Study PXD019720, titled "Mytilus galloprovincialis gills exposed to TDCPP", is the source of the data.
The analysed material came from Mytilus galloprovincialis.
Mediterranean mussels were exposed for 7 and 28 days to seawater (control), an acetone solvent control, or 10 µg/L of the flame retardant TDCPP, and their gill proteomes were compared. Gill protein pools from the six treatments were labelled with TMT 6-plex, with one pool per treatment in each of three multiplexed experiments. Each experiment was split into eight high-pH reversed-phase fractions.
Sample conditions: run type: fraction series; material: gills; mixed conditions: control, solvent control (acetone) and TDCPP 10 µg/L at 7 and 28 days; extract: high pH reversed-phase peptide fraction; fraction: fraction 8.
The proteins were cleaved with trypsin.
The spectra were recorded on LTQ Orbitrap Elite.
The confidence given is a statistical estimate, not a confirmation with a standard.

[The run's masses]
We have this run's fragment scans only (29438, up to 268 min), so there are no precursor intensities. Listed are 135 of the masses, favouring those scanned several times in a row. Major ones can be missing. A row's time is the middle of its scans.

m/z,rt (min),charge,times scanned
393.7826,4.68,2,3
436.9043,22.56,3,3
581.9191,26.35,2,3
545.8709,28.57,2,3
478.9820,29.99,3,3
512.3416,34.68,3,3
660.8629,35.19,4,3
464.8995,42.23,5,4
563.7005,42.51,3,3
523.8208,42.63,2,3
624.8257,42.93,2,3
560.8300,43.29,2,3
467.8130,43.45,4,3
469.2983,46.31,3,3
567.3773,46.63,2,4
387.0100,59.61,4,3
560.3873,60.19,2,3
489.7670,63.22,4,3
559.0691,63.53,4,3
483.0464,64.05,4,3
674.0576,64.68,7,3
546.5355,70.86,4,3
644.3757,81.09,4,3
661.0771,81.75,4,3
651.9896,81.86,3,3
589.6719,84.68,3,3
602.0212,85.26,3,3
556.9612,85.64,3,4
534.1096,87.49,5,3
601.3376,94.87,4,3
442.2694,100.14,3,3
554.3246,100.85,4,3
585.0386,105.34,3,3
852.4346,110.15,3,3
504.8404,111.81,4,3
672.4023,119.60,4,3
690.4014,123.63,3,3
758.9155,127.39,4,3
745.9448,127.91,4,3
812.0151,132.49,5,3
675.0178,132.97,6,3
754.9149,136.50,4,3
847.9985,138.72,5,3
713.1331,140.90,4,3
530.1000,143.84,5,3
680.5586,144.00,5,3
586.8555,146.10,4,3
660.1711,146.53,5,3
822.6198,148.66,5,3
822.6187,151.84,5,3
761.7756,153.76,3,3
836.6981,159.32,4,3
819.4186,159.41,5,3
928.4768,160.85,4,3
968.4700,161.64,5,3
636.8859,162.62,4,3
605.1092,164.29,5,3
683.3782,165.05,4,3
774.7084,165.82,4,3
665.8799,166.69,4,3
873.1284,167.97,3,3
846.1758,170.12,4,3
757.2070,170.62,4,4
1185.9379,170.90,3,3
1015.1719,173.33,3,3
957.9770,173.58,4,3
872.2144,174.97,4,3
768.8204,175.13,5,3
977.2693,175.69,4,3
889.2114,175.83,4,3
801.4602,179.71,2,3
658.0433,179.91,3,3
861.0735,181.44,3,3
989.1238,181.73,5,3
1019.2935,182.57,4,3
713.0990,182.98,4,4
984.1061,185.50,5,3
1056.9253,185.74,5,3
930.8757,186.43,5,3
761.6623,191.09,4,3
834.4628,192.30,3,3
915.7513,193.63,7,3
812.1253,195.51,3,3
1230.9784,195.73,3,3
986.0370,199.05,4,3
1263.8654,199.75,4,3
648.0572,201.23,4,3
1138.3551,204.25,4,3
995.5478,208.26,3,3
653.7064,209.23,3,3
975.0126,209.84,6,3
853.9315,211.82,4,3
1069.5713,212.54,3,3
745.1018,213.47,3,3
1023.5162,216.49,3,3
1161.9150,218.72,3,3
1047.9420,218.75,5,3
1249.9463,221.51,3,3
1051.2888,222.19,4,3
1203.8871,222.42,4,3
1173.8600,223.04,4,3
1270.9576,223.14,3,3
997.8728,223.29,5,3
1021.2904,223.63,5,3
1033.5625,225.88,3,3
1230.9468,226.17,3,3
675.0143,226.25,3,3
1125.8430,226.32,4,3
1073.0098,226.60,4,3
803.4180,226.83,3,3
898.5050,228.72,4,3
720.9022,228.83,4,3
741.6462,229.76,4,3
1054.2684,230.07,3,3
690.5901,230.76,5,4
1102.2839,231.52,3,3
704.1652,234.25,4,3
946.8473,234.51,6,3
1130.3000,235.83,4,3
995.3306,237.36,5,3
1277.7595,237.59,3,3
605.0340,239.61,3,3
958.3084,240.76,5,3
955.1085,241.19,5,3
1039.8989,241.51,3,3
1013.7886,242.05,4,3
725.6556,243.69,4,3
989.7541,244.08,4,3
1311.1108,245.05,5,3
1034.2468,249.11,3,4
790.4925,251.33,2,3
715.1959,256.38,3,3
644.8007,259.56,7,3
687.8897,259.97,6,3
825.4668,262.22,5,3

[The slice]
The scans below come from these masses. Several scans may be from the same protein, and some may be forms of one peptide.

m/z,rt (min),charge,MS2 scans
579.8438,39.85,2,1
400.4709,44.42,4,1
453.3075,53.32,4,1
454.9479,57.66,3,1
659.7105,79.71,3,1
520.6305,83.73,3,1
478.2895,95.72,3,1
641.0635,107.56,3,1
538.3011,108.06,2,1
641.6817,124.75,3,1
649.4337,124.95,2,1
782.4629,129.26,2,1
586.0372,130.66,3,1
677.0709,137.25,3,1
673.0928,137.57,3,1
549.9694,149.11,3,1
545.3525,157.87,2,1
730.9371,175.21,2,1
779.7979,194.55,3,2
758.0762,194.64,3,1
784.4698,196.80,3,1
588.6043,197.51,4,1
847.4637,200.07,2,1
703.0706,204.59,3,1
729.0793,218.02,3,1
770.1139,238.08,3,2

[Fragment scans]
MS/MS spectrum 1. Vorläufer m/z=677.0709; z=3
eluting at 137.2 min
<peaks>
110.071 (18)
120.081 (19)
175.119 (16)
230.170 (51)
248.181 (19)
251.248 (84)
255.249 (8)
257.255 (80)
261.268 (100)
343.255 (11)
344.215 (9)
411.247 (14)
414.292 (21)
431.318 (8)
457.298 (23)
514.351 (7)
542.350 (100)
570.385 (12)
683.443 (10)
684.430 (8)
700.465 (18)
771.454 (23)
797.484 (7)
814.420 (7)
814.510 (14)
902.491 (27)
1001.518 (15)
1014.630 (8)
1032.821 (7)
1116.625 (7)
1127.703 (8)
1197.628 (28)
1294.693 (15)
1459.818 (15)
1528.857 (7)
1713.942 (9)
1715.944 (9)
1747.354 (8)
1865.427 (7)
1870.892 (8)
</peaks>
Call: [TMT6plex]-NLINSMLTVNPAK[TMT6plex]R, high
Fragment annotation: 175.119 is y1 | 700.465 is y4 | 814.510 is y5 | 1014.630 is y7 | 1127.703 is y8 | 1459.818 is y11 | 344.215 is b1 | 457.298 is b2 | 570.385 is b3 | 684.430 is b4 | 771.454 is b5 | 902.491 is b6 | 1116.625 is b8 | 683.443 is y4-NH3 | 797.484 is y5-NH3 | 230.170 is cleaved tag
Probable co-eluting peptide: [TMT6plex]-LAQPPPPVFSAVADHVR/3 at m/z 677.38, with 411.247 is y3 | 414.292 is b2 | 542.350 is b3 | 1001.518 is y9 | 1294.693 is y12

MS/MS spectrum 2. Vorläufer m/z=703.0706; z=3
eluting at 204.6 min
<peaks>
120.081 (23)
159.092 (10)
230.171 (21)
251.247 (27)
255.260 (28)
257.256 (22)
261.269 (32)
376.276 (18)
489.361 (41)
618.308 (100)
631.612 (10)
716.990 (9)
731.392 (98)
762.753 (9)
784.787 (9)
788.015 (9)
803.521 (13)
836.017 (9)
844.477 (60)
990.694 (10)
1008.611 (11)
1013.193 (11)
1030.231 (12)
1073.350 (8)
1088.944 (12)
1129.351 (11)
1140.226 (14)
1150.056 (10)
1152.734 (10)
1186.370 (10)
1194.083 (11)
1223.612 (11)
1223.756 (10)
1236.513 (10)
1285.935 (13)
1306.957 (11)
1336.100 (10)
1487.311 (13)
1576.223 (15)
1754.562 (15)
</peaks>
Call: [TMT6plex]-SWDLLQQGFTNVLK[TMT6plex], fairly high
Fragment annotation: 376.276 is y1 | 489.361 is y2 | 803.521 is y5 | 618.308 is b3 | 731.392 is b4 | 844.477 is b5 | 120.081 is F immonium | 159.092 is W immonium | 230.171 is cleaved tag

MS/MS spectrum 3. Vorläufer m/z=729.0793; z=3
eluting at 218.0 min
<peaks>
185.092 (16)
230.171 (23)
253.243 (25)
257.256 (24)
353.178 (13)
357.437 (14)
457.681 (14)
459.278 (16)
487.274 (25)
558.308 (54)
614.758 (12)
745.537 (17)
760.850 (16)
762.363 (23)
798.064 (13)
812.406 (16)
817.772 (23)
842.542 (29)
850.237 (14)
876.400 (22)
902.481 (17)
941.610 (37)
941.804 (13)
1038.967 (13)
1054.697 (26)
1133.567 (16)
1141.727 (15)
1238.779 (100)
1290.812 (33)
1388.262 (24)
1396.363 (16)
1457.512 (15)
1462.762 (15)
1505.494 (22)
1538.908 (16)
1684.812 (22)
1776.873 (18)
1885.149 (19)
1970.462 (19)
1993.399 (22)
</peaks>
Call: [TMT6plex]-EGAAM[Oxidation]GNAPSIVTILNLIR, high
Fragment annotation: 842.542 is y7 | 941.610 is y8 | 1054.697 is y9 | 1141.727 is y10 | 1238.779 is y11 | 487.274 is b3 | 558.308 is b4 | 762.363 is b6 | 876.400 is b7 | 812.406 is b7-CH4SO | 459.278 is a3 | 230.171 is cleaved tag

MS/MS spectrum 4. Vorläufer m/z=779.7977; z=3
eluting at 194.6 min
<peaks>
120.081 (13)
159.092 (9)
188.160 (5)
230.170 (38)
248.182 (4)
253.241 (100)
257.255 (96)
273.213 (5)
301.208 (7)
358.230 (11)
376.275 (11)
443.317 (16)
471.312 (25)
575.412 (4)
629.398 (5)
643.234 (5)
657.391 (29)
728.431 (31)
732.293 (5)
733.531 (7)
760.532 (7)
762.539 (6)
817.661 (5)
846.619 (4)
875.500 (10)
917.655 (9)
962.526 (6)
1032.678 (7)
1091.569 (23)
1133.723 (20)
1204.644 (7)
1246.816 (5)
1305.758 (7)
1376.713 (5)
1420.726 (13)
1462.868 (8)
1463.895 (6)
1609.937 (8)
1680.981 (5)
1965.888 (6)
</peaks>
Call: [TMT6plex]-AGLWAFSEITDAIK[TMT6plex]K[TMT6plex], high
Fragment annotation: 376.275 is y1 | 733.531 is y2 | 846.619 is y3 | 917.655 is y4 | 1032.678 is y5 | 1133.723 is y6 | 1246.816 is y7 | 1462.868 is y9 | 1609.937 is y10 | 1680.981 is y11 | 301.208 is b1 | 358.230 is b2 | 471.312 is b3 | 657.391 is b4 | 728.431 is b5 | 875.500 is b6 | 962.526 is b7 | 1091.569 is b8 | 1204.644 is b9 | 1420.726 is b11 | 273.213 is a1 | 443.317 is a3 | 629.398 is a4 | 120.081 is F immonium | 159.092 is W immonium | 230.170 is cleaved tag

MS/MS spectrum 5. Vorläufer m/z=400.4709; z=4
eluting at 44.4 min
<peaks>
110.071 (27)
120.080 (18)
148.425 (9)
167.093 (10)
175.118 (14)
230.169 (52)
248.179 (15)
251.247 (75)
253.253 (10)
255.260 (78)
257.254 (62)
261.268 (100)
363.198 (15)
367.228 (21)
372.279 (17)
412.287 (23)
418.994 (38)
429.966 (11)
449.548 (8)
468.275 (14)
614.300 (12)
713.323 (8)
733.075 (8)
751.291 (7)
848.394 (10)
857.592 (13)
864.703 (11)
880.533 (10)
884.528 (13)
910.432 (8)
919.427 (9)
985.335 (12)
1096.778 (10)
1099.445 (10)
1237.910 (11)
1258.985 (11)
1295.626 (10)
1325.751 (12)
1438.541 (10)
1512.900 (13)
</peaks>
Call: [TMT6plex]-HTIVASFNHSTR, high
Fragment annotation: 175.118 is y1 | 363.198 is y3 | 614.300 is y5 | 848.394 is y7 | 919.427 is y8 | 367.228 is b1 | 468.275 is b2 | 110.071 is H immonium | 120.080 is F immonium | 230.169 is cleaved tag

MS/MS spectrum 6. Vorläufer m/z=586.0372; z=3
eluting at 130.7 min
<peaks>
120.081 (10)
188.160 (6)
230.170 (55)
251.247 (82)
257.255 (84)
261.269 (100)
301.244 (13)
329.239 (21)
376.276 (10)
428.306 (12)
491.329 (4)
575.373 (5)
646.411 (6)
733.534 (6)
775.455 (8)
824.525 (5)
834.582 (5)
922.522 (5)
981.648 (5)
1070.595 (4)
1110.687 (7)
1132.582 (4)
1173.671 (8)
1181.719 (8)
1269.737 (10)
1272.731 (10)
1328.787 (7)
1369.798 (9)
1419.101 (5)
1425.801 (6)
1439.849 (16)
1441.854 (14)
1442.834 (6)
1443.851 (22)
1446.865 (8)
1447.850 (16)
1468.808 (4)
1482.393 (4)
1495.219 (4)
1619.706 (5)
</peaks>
Call: [TMT6plex]-VVFAEFTK[TMT6plex]K[TMT6plex], high
Fragment annotation: 376.276 is y1 | 733.534 is y2 | 834.582 is y3 | 981.648 is y4 | 491.329 is y4²⁺ | 1110.687 is y5 | 1181.719 is y6 | 1328.787 is y7 | 329.239 is b1 | 428.306 is b2 | 575.373 is b3 | 646.411 is b4 | 775.455 is b5 | 922.522 is b6 | 301.244 is a1 | 120.081 is F immonium | 230.170 is cleaved tag

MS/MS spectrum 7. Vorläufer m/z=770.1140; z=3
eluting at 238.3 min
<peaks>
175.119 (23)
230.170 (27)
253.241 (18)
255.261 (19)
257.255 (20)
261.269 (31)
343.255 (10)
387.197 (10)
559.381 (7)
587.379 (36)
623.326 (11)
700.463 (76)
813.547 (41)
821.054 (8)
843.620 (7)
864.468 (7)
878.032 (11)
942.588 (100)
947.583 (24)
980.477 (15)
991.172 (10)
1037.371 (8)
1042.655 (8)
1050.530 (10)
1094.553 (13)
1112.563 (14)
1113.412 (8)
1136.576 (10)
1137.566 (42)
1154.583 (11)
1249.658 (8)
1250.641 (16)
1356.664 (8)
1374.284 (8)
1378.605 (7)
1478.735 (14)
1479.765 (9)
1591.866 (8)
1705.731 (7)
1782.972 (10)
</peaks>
Call: [TMT6plex]-LMLLLEVISGEQLPRPDR, fairly high
Fragment annotation: 175.119 is y1 | 387.197 is y3 | 1154.583 is y10 | 343.255 is b1 | 587.379 is b3 | 700.463 is b4 | 813.547 is b5 | 942.588 is b6 | 623.326 is y5-NH3 | 864.468 is y7-NH3 | 1050.530 is y9-NH3 | 1136.576 is y10-H2O | 1137.566 is y10-NH3 | 1249.658 is y11-H2O | 1250.641 is y11-NH3 | 559.381 is a3 | 230.170 is cleaved tag

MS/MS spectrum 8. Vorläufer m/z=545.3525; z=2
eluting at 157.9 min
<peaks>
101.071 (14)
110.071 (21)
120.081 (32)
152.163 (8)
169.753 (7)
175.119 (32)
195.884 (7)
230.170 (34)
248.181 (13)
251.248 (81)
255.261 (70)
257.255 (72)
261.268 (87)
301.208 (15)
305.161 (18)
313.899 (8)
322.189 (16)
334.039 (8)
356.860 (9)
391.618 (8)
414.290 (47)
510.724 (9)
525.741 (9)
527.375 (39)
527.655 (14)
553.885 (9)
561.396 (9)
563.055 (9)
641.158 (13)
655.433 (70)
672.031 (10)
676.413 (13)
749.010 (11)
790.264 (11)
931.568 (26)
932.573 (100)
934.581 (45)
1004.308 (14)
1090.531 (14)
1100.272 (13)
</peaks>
Call: [TMT6plex]-ALLQIFR, fairly high
Fragment annotation: 175.119 is y1 | 322.189 is y2 | 676.413 is y5 | 301.208 is b1 | 414.290 is b2 | 527.375 is b3 | 655.433 is b4 | 305.161 is y2-NH3 | 101.071 is Q immonium | 120.081 is F immonium | 230.170 is cleaved tag

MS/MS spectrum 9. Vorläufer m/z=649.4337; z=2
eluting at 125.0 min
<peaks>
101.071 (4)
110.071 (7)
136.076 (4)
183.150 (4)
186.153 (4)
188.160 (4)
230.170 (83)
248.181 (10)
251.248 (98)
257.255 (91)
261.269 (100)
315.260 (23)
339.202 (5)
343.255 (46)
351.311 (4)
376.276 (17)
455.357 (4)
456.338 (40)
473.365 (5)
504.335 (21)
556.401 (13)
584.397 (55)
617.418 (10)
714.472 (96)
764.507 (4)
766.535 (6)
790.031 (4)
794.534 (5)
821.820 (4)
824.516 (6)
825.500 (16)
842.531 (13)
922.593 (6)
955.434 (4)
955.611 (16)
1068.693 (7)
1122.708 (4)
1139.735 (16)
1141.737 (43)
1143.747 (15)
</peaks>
Call: [TMT6plex]-LLQPLQK[TMT6plex], high
Fragment annotation: 376.276 is y1 | 504.335 is y2 | 617.418 is y3 | 714.472 is y4 | 842.531 is y5 | 955.611 is y6 | 343.255 is b1 | 456.338 is b2 | 584.397 is b3 | 794.534 is b5 | 922.593 is b6 | 825.500 is y5-NH3 | 315.260 is a1 | 556.401 is a3 | 766.535 is a5 | 339.202 is LQP internal | 101.071 is Q immonium | 230.170 is cleaved tag

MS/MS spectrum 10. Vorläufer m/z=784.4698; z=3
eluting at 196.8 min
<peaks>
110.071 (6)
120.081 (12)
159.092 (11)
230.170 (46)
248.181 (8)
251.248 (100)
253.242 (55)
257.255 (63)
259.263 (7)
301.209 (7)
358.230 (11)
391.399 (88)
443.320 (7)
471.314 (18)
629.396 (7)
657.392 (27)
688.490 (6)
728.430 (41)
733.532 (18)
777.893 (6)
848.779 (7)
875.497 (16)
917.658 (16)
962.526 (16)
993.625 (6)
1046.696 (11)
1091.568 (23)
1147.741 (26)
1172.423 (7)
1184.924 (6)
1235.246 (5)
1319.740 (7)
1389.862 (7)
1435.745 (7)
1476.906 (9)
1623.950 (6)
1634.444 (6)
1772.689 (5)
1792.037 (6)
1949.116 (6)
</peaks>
Call: [TMT6plex]-AGLWAFSEITEAIK[TMT6plex]K[TMT6plex], high
Fragment annotation: 733.532 is y2 | 917.658 is y4 | 1046.696 is y5 | 1147.741 is y6 | 1389.862 is y8 | 1476.906 is y9 | 1623.950 is y10 | 301.209 is b1 | 358.230 is b2 | 471.314 is b3 | 657.392 is b4 | 728.430 is b5 | 875.497 is b6 | 962.526 is b7 | 1091.568 is b8 | 443.320 is a3 | 629.396 is a4 | 120.081 is F immonium | 159.092 is W immonium | 230.170 is cleaved tag

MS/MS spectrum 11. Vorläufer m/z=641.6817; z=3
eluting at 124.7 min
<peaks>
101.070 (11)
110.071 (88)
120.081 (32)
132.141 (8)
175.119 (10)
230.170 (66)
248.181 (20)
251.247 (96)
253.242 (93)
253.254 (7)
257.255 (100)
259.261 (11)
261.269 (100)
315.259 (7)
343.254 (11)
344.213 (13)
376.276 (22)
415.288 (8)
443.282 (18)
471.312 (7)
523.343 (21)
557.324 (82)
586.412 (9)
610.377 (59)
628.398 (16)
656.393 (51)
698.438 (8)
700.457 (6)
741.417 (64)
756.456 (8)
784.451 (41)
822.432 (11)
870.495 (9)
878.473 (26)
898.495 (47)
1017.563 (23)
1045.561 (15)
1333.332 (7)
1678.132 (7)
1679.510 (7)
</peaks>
Call: [TMT6plex]-NVNVQNFHMSFK[TMT6plex], high
Fragment annotation: 376.276 is y1 | 523.343 is y2 | 610.377 is y3 | 741.417 is y4 | 878.473 is y5 | 344.213 is b1 | 443.282 is b2 | 557.324 is b3 | 656.393 is b4 | 784.451 is b5 | 898.495 is b6 | 1045.561 is b7 | 415.288 is a2 | 628.398 is a4 | 756.456 is a5 | 870.495 is a6 | 1017.563 is a7 | 101.070 is Q immonium | 110.071 is H immonium | 120.081 is F immonium | 230.170 is cleaved tag

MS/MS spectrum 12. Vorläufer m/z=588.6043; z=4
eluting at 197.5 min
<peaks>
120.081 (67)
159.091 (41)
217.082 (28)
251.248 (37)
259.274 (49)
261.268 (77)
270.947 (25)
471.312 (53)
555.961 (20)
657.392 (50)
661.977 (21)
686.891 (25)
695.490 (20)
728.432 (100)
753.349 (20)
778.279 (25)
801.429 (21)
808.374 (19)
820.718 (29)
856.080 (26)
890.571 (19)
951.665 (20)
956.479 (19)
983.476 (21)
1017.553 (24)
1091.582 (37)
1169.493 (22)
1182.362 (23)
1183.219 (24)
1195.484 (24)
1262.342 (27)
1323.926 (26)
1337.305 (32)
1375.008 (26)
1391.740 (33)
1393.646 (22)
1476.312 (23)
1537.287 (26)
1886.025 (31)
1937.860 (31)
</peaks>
The same neutral mass as scan 10, at another charge. The peaks in common include scan 10's b3, b4, b5 and b8.
Call: [TMT6plex]-AGLWAFSEITEAIK[TMT6plex]K[TMT6plex], fairly high
Fragment annotation: 471.312 is b3 | 657.392 is b4 | 728.432 is b5 | 1091.582 is b8 | 120.081 is F immonium | 159.091 is W immonium

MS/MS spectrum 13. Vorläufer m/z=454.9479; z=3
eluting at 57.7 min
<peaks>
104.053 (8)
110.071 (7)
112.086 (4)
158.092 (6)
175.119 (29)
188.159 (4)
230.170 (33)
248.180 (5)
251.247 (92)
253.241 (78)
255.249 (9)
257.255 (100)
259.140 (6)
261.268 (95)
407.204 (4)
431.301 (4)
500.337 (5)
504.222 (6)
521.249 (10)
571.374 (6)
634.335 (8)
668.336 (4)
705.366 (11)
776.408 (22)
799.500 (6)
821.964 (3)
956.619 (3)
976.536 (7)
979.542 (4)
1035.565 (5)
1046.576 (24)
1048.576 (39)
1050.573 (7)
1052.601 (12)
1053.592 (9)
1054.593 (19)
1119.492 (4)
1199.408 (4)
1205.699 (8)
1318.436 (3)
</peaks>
Call: [TMT6plex]-K[TMT6plex]AAINMTR, high
Fragment annotation: 175.119 is y1 | 407.204 is y3 | 521.249 is y4 | 634.335 is y5 | 705.366 is y6 | 776.408 is y7 | 956.619 is b5 | 158.092 is y1-NH3 | 259.140 is y2-NH3 | 504.222 is y4-NH3 | 104.053 is M immonium | 112.086 is R-NH3 immonium | 230.170 is cleaved tag

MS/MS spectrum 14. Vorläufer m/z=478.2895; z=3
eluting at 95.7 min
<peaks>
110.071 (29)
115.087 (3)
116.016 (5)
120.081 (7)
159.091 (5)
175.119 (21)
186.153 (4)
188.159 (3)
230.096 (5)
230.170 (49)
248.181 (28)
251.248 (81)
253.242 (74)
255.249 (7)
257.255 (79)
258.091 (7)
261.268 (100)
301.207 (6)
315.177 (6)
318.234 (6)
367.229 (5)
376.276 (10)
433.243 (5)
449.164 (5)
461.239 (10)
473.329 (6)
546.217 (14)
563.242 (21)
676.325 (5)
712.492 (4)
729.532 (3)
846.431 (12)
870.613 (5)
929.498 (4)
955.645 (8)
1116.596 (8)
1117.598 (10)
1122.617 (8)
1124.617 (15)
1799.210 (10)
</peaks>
Call: [TMT6plex]-K[TMT6plex]GLIPC[Carbamidomethyl]MR, fairly high
Fragment annotation: 175.119 is y1 | 563.242 is y4 | 676.325 is y5 | 846.431 is y7 | 870.613 is b4 | 449.164 is y3-NH3 | 546.217 is y4-NH3 | 729.532 is a3 | 230.170 is cleaved tag

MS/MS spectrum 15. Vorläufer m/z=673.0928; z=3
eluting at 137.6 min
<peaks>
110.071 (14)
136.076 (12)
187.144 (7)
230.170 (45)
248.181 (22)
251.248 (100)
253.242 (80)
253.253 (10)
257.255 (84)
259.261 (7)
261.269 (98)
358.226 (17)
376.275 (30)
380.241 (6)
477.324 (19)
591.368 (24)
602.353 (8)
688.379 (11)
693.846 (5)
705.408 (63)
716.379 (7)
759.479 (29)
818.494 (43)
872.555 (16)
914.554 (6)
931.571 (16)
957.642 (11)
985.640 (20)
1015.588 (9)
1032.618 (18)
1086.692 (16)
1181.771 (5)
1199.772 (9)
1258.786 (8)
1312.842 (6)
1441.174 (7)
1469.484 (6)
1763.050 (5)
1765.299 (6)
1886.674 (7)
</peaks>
Call: [TMT6plex]-K[TMT6plex]GDLITIINNTK[TMT6plex], high
Fragment annotation: 376.275 is y1 | 477.324 is y2 | 591.368 is y3 | 705.408 is y4 | 818.494 is y5 | 931.571 is y6 | 1032.618 is y7 | 1258.786 is y9 | 759.479 is b3 | 380.241 is b3²⁺ | 872.555 is b4 | 985.640 is b5 | 1086.692 is b6 | 1199.772 is b7 | 1312.842 is b8 | 688.379 is y4-NH3 | 914.554 is y6-NH3 | 1015.588 is y7-NH3 | 1181.771 is b7-H2O | 957.642 is a5 | 230.170 is cleaved tag

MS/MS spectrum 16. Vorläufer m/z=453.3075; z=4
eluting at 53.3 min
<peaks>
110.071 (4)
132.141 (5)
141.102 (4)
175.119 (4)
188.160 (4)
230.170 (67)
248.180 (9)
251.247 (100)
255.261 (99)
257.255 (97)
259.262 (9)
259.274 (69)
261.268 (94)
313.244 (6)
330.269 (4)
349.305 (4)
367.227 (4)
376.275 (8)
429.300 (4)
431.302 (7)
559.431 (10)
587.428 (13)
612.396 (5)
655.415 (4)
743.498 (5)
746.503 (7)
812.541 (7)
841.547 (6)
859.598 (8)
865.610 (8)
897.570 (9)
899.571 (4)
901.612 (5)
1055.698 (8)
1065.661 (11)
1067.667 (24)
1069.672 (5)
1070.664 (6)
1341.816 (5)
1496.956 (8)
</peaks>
Call: [TMT6plex]-K[TMT6plex]PAGPPAK[TMT6plex]K[TMT6plex], fairly high
Fragment annotation: 376.275 is y1 | 1055.698 is y6 | 612.396 is y8²⁺ | 587.428 is b1 | 812.541 is b4 | 559.431 is a1 | 230.170 is cleaved tag

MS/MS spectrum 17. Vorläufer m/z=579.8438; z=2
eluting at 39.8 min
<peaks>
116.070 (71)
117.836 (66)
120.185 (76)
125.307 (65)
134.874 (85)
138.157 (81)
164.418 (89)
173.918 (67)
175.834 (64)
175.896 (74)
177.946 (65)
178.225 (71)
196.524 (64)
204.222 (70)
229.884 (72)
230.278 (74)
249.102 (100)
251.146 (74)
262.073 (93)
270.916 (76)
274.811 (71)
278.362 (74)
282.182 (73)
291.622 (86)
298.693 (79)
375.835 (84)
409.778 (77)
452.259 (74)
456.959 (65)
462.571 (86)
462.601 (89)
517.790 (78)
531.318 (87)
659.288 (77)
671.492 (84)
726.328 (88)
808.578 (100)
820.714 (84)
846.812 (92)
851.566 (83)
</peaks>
Call: unidentified

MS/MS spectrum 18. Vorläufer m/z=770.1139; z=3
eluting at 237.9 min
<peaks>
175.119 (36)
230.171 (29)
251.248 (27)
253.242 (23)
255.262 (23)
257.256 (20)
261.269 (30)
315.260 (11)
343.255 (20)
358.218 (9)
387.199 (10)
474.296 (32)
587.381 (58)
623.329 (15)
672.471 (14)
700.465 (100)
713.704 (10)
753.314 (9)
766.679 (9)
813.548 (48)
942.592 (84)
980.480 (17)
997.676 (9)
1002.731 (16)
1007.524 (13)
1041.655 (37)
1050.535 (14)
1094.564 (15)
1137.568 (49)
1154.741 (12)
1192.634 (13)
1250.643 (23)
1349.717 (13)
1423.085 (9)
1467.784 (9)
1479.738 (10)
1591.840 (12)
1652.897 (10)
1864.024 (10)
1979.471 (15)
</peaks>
The same precursor as scan 7 and at about the same time. Shared peaks include scan 7's b1, b3, b4, b5, b6, y1 and y3.
Call: [TMT6plex]-LMLLLEVISGEQLPRPDR, high
Fragment annotation: 175.119 is y1 | 387.199 is y3 | 343.255 is b1 | 474.296 is b2 | 587.381 is b3 | 700.465 is b4 | 813.548 is b5 | 942.592 is b6 | 1041.655 is b7 | 1154.741 is b8 | 623.329 is y5-NH3 | 1050.535 is y9-NH3 | 1137.568 is y10-NH3 | 1250.643 is y11-NH3 | 1349.717 is y12-NH3 | 1591.840 is y14-NH3 | 315.260 is a1 | 672.471 is a4 | 358.218 is MLL internal | 230.171 is cleaved tag

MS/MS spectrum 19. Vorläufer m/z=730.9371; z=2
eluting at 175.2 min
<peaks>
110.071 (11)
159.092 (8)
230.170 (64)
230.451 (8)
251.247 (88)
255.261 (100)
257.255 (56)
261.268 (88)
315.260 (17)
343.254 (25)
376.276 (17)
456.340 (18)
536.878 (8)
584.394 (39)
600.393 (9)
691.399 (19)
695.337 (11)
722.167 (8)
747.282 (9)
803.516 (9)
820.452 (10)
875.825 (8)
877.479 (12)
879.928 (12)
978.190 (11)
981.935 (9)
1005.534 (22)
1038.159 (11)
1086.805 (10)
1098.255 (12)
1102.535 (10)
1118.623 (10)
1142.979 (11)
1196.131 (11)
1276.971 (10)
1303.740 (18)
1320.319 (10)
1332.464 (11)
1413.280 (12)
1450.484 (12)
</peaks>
Call: [TMT6plex]-ILQWWEK[TMT6plex], medium
Fragment annotation: 376.276 is y1 | 691.399 is y3 | 877.479 is y4 | 1005.534 is y5 | 1118.623 is y6 | 343.254 is b1 | 456.340 is b2 | 584.394 is b3 | 315.260 is a1 | 159.092 is W immonium | 230.170 is cleaved tag

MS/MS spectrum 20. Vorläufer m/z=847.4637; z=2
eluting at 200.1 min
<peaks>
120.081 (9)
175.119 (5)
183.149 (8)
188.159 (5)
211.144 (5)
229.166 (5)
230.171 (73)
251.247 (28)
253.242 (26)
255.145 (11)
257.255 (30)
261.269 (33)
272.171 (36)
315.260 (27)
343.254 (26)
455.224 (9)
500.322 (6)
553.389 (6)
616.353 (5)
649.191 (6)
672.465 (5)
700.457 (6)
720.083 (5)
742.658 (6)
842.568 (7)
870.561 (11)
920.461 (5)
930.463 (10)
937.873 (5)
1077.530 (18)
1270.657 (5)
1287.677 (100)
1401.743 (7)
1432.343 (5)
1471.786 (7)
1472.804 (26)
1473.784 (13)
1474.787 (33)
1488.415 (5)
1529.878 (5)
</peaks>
Call: [TMT6plex]-LPLFGLM[Oxidation]FEEPR, high
Fragment annotation: 175.119 is y1 | 272.171 is y2 | 343.254 is b1 | 553.389 is b3 | 700.457 is b4 | 870.561 is b6 | 255.145 is y2-NH3 | 930.463 is y8-CH4SO | 1077.530 is y9-CH4SO | 1287.677 is y11-CH4SO | 315.260 is a1 | 672.465 is a4 | 842.568 is a6 | 120.081 is F immonium | 230.171 is cleaved tag

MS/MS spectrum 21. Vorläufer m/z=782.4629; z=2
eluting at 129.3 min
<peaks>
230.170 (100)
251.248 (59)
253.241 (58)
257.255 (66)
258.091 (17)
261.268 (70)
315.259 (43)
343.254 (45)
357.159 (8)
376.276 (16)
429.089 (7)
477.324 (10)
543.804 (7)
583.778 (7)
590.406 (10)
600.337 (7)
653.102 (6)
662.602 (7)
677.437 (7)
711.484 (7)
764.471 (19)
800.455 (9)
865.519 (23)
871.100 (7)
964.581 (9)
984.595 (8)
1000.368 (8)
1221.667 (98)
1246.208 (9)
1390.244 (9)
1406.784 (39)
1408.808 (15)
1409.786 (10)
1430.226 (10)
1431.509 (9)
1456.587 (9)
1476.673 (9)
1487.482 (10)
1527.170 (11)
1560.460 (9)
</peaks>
Call: [TMT6plex]-IPC[Carbamidomethyl]VTSSLTK[TMT6plex], high
Fragment annotation: 376.276 is y1 | 477.324 is y2 | 590.406 is y3 | 677.437 is y4 | 764.471 is y5 | 865.519 is y6 | 964.581 is y7 | 1221.667 is y9 | 343.254 is b1 | 600.337 is b3 | 800.455 is b5 | 315.259 is a1 | 357.159 is PC[Carbamidomethyl]V internal | 230.170 is cleaved tag

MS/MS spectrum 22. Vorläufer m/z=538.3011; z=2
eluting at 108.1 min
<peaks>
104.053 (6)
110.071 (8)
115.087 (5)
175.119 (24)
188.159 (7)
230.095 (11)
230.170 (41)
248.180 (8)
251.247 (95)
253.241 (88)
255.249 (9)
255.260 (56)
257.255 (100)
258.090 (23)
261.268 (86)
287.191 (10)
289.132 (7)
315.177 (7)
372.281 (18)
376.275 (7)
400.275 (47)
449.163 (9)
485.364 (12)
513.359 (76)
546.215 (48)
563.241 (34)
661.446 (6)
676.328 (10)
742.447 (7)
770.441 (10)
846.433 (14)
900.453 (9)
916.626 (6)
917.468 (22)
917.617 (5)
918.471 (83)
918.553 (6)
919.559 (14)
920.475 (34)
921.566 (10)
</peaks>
Compared with scan 14, this peptide measures about 357.26 Da lighter. Recurring here: that scan's y1, y4 and y5. Moved by the same mass: that scan's b4 to 513.359 (b3 here).
Call: [TMT6plex]-GLIPC[Carbamidomethyl]MR, fairly high
Fragment annotation: 175.119 is y1 | 563.241 is y4 | 676.328 is y5 | 287.191 is b1 | 400.275 is b2 | 513.359 is b3 | 770.441 is b5 | 289.132 is y2-NH3 | 449.163 is y3-NH3 | 546.215 is y4-NH3 | 372.281 is a2 | 485.364 is a3 | 742.447 is a5 | 104.053 is M immonium | 230.170 is cleaved tag

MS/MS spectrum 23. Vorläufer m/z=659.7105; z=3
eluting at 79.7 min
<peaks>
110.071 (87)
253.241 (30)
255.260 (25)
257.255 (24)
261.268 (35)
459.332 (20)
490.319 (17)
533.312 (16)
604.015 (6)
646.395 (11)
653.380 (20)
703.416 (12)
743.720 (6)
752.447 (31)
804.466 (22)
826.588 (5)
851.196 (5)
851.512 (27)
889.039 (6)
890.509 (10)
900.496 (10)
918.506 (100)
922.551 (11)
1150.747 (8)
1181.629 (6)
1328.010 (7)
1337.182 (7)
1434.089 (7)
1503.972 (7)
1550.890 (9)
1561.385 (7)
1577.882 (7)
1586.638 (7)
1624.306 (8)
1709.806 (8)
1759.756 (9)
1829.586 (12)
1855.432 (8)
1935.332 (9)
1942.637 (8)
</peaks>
Call: [TMT6plex]-TTTLGTNHAVVYNK[TMT6plex], high
Fragment annotation: 490.319 is y2 | 653.380 is y3 | 752.447 is y4 | 851.512 is y5 | 922.551 is y6 | 533.312 is b3 | 646.395 is b4 | 703.416 is b5 | 804.466 is b6 | 918.506 is b7 | 900.496 is b7-H2O | 890.509 is a7 | 110.071 is H immonium

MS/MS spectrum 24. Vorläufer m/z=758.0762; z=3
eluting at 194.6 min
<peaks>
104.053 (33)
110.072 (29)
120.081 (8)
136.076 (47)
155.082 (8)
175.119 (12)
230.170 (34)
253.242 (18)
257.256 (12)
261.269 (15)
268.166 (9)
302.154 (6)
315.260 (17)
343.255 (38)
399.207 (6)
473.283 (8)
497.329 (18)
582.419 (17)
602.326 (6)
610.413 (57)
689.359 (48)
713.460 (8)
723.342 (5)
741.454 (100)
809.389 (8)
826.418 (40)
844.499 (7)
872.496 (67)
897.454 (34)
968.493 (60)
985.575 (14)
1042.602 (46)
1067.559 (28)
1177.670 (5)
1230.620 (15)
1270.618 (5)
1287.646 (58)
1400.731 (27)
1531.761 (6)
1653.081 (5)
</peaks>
Call: [TMT6plex]-LPGIMMLGYVAAHSENLAR, high
Fragment annotation: 175.119 is y1 | 473.283 is y4 | 602.326 is y5 | 689.359 is y6 | 826.418 is y7 | 897.454 is y8 | 968.493 is y9 | 1067.559 is y10 | 1230.620 is y11 | 1287.646 is y12 | 1400.731 is y13 | 1531.761 is y14 | 343.255 is b1 | 497.329 is b3 | 610.413 is b4 | 741.454 is b5 | 872.496 is b6 | 985.575 is b7 | 1042.602 is b8 | 809.389 is y7-NH3 | 1270.618 is y12-NH3 | 315.260 is a1 | 582.419 is a4 | 713.460 is a5 | 844.499 is a6 | 155.082 is PG internal | 268.166 is PGI internal | 302.154 is GIM internal | 399.207 is PGIM internal | 104.053 is M immonium | 110.072 is H immonium | 136.076 is Y immonium | 230.170 is cleaved tag

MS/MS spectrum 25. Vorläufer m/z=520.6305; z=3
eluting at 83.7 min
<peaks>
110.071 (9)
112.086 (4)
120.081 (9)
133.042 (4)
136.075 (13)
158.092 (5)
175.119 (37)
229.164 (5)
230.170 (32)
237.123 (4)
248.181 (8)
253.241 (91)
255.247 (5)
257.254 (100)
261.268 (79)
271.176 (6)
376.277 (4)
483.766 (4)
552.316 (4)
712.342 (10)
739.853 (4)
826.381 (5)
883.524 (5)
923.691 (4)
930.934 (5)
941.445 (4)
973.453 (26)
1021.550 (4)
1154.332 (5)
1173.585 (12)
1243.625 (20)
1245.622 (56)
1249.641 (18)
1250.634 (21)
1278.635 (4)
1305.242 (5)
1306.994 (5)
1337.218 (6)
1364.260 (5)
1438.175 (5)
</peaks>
Call: [TMT6plex]-K[TMT6plex]FNC[Carbamidomethyl]TYLR, high
Fragment annotation: 175.119 is y1 | 552.316 is y4 | 712.342 is y5 | 826.381 is y6 | 973.453 is y7 | 158.092 is y1-NH3 | 271.176 is y2-NH3 | 112.086 is R-NH3 immonium | 120.081 is F immonium | 133.042 is C(cam) immonium | 136.075 is Y immonium | 230.170 is cleaved tag

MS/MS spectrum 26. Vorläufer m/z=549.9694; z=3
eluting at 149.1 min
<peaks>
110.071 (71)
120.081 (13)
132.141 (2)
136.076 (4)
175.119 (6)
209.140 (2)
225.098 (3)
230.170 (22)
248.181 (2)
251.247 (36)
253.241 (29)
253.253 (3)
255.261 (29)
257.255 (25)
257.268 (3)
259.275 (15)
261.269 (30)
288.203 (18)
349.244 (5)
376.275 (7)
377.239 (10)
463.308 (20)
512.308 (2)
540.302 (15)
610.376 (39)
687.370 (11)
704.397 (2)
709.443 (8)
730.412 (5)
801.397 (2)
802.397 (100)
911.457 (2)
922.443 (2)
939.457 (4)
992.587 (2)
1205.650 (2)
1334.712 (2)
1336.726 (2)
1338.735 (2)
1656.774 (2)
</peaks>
Call: [TMT6plex]-FYFDHVFSK[TMT6plex], high
Fragment annotation: 376.275 is y1 | 463.308 is y2 | 610.376 is y3 | 709.443 is y4 | 377.239 is b1 | 540.302 is b2 | 687.370 is b3 | 802.397 is b4 | 939.457 is b5 | 349.244 is a1 | 512.308 is a2 | 911.457 is a5 | 110.071 is H immonium | 120.081 is F immonium | 136.076 is Y immonium | 230.170 is cleaved tag

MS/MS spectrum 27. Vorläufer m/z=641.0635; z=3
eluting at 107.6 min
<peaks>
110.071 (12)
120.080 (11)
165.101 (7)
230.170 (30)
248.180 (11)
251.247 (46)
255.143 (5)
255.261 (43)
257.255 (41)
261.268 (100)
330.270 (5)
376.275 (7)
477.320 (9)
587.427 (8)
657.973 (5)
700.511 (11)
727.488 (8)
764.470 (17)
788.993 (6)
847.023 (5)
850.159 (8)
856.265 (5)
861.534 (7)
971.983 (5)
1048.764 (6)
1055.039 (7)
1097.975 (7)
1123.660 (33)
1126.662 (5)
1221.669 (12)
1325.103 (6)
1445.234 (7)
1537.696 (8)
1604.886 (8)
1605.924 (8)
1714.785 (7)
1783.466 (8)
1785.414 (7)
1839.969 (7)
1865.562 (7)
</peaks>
Compared with scan 21, this peptide measures about 357.26 Da heavier. The peaks in common include scan 21's y1, y2, y5 and y9. Shifted by that mass: that scan's b1 to 700.511 (b2 here).
Call: [TMT6plex]-K[TMT6plex]IPC[Carbamidomethyl]VTSSLTK[TMT6plex], fairly high
Fragment annotation: 376.275 is y1 | 477.320 is y2 | 764.470 is y5 | 1221.669 is y9 | 587.427 is b1 | 700.511 is b2 | 230.170 is cleaved tag

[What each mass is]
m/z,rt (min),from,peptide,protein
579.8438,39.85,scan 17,unassigned,-
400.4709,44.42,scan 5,[TMT6plex]-HTIVASFNHSTR,EF-hand domain-containing protein (A0A8B6GHU1)
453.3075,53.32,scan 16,[TMT6plex]-K[TMT6plex]PAGPPAK[TMT6plex]K[TMT6plex],High mobility group protein B1 (A0A8B6H1K1)
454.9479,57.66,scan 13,[TMT6plex]-K[TMT6plex]AAINMTR,EF-hand domain-containing protein (A0A8B6GHU1)
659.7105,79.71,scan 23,[TMT6plex]-TTTLGTNHAVVYNK[TMT6plex],C1q domain-containing protein (A0A8B6D3X0)
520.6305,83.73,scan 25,[TMT6plex]-K[TMT6plex]FNC[Carbamidomethyl]TYLR,EF-hand domain-containing protein (A0A8B6GHU1)
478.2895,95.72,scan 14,[TMT6plex]-K[TMT6plex]GLIPC[Carbamidomethyl]MR,EF-hand domain-containing protein (A0A8B6GHU1)
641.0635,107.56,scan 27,[TMT6plex]-K[TMT6plex]IPC[Carbamidomethyl]VTSSLTK[TMT6plex],Caspase 7 (A0A8B6CGA6)
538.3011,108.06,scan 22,[TMT6plex]-GLIPC[Carbamidomethyl]MR,EF-hand domain-containing protein (A0A8B6GHU1)
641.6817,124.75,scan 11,[TMT6plex]-NVNVQNFHMSFK[TMT6plex],Calponin-homology (CH) domain-containing protein (A0A8B6EA34)
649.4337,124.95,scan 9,[TMT6plex]-LLQPLQK[TMT6plex],Tyrosine-protein kinase (A0A8B6C3T8)
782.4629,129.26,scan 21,[TMT6plex]-IPC[Carbamidomethyl]VTSSLTK[TMT6plex],Caspase 7 (A0A8B6CGA6)
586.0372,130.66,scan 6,[TMT6plex]-VVFAEFTK[TMT6plex]K[TMT6plex],High mobility group protein B1 (A0A8B6H1K1)
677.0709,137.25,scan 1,[TMT6plex]-NLINSMLTVNPAK[TMT6plex]R,calcium/calmodulin-dependent protein kinase (A0A8B6CT41)
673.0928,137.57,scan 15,[TMT6plex]-K[TMT6plex]GDLITIINNTK[TMT6plex],Tyrosine-protein kinase (A0A8B6C3T8)
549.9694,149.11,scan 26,[TMT6plex]-FYFDHVFSK[TMT6plex],calcium/calmodulin-dependent protein kinase (A0A8B6CT41)
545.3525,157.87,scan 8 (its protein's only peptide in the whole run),[TMT6plex]-ALLQIFR,Ras GTPase-activating protein 1 (A0A8B6GMW1) (rests on one peptide)
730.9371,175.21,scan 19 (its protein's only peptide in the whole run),[TMT6plex]-ILQWWEK[TMT6plex] (uncertain),"EF-hand domain-containing protein (A0A8B6EPJ8), if the peptide is right (rests on one peptide)"
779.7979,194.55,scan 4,[TMT6plex]-AGLWAFSEITDAIK[TMT6plex]K[TMT6plex],a variant or close relative of EF-hand domain-containing protein (A0A8B6GHU1)
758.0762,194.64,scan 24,[TMT6plex]-LPGIMMLGYVAAHSENLAR,Sperm-associated antigen 6 (A0A8B6GL71)
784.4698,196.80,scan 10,[TMT6plex]-AGLWAFSEITEAIK[TMT6plex]K[TMT6plex],EF-hand domain-containing protein (A0A8B6GHU1)
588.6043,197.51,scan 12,[TMT6plex]-AGLWAFSEITEAIK[TMT6plex]K[TMT6plex],EF-hand domain-containing protein (A0A8B6GHU1)
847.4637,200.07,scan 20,[TMT6plex]-LPLFGLM[Oxidation]FEEPR,EF-hand domain-containing protein (A0A8B6GHU1)
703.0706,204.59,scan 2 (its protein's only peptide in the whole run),[TMT6plex]-SWDLLQQGFTNVLK[TMT6plex],N-acetyl-D-glucosamine kinase (A0A8B6CSN9) (rests on one peptide)
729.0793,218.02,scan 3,[TMT6plex]-EGAAM[Oxidation]GNAPSIVTILNLIR,EF-hand domain-containing protein (A0A8B6GHU1)
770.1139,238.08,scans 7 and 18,[TMT6plex]-LMLLLEVISGEQLPRPDR,Calponin-homology (CH) domain-containing protein (A0A8B6EA34)

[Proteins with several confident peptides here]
- Scans 1 and 26: 2 peptides of calcium/calmodulin-dependent protein kinase (MGAL_10B033051, A0A8B6CT41). These scans cover residues 246-259 and 411-419 of its 492 residues.
- Scans 3, 4, 5, 10, 12, 13, 14, 20, 22 and 25: 9 peptides of EF-hand domain-containing protein (MGAL_10B074860, A0A8B6GHU1) or of its close relatives.
- Scans 6 and 16: 2 peptides of High mobility group protein B1 (MGAL_10B077304, A0A8B6H1K1). These scans cover residues 35-43 and 172-180 of its 205 residues.
- Scans 7, 11 and 18: 2 peptides of Calponin-homology (CH) domain-containing protein (MGAL_10B042695, A0A8B6EA34). These scans cover residues 62-79 and 160-171 of its 202 residues.
- Scans 9 and 15: 2 peptides of Tyrosine-protein kinase (MGAL_10B051733, A0A8B6C3T8). These scans cover residues 37-48 and 168-174 of its 451 residues.
- Scans 21 and 27: 2 peptides of Caspase 7 (MGAL_10B013754, A0A8B6CGA6). These scans cover residues 378-388 of its 393 residues.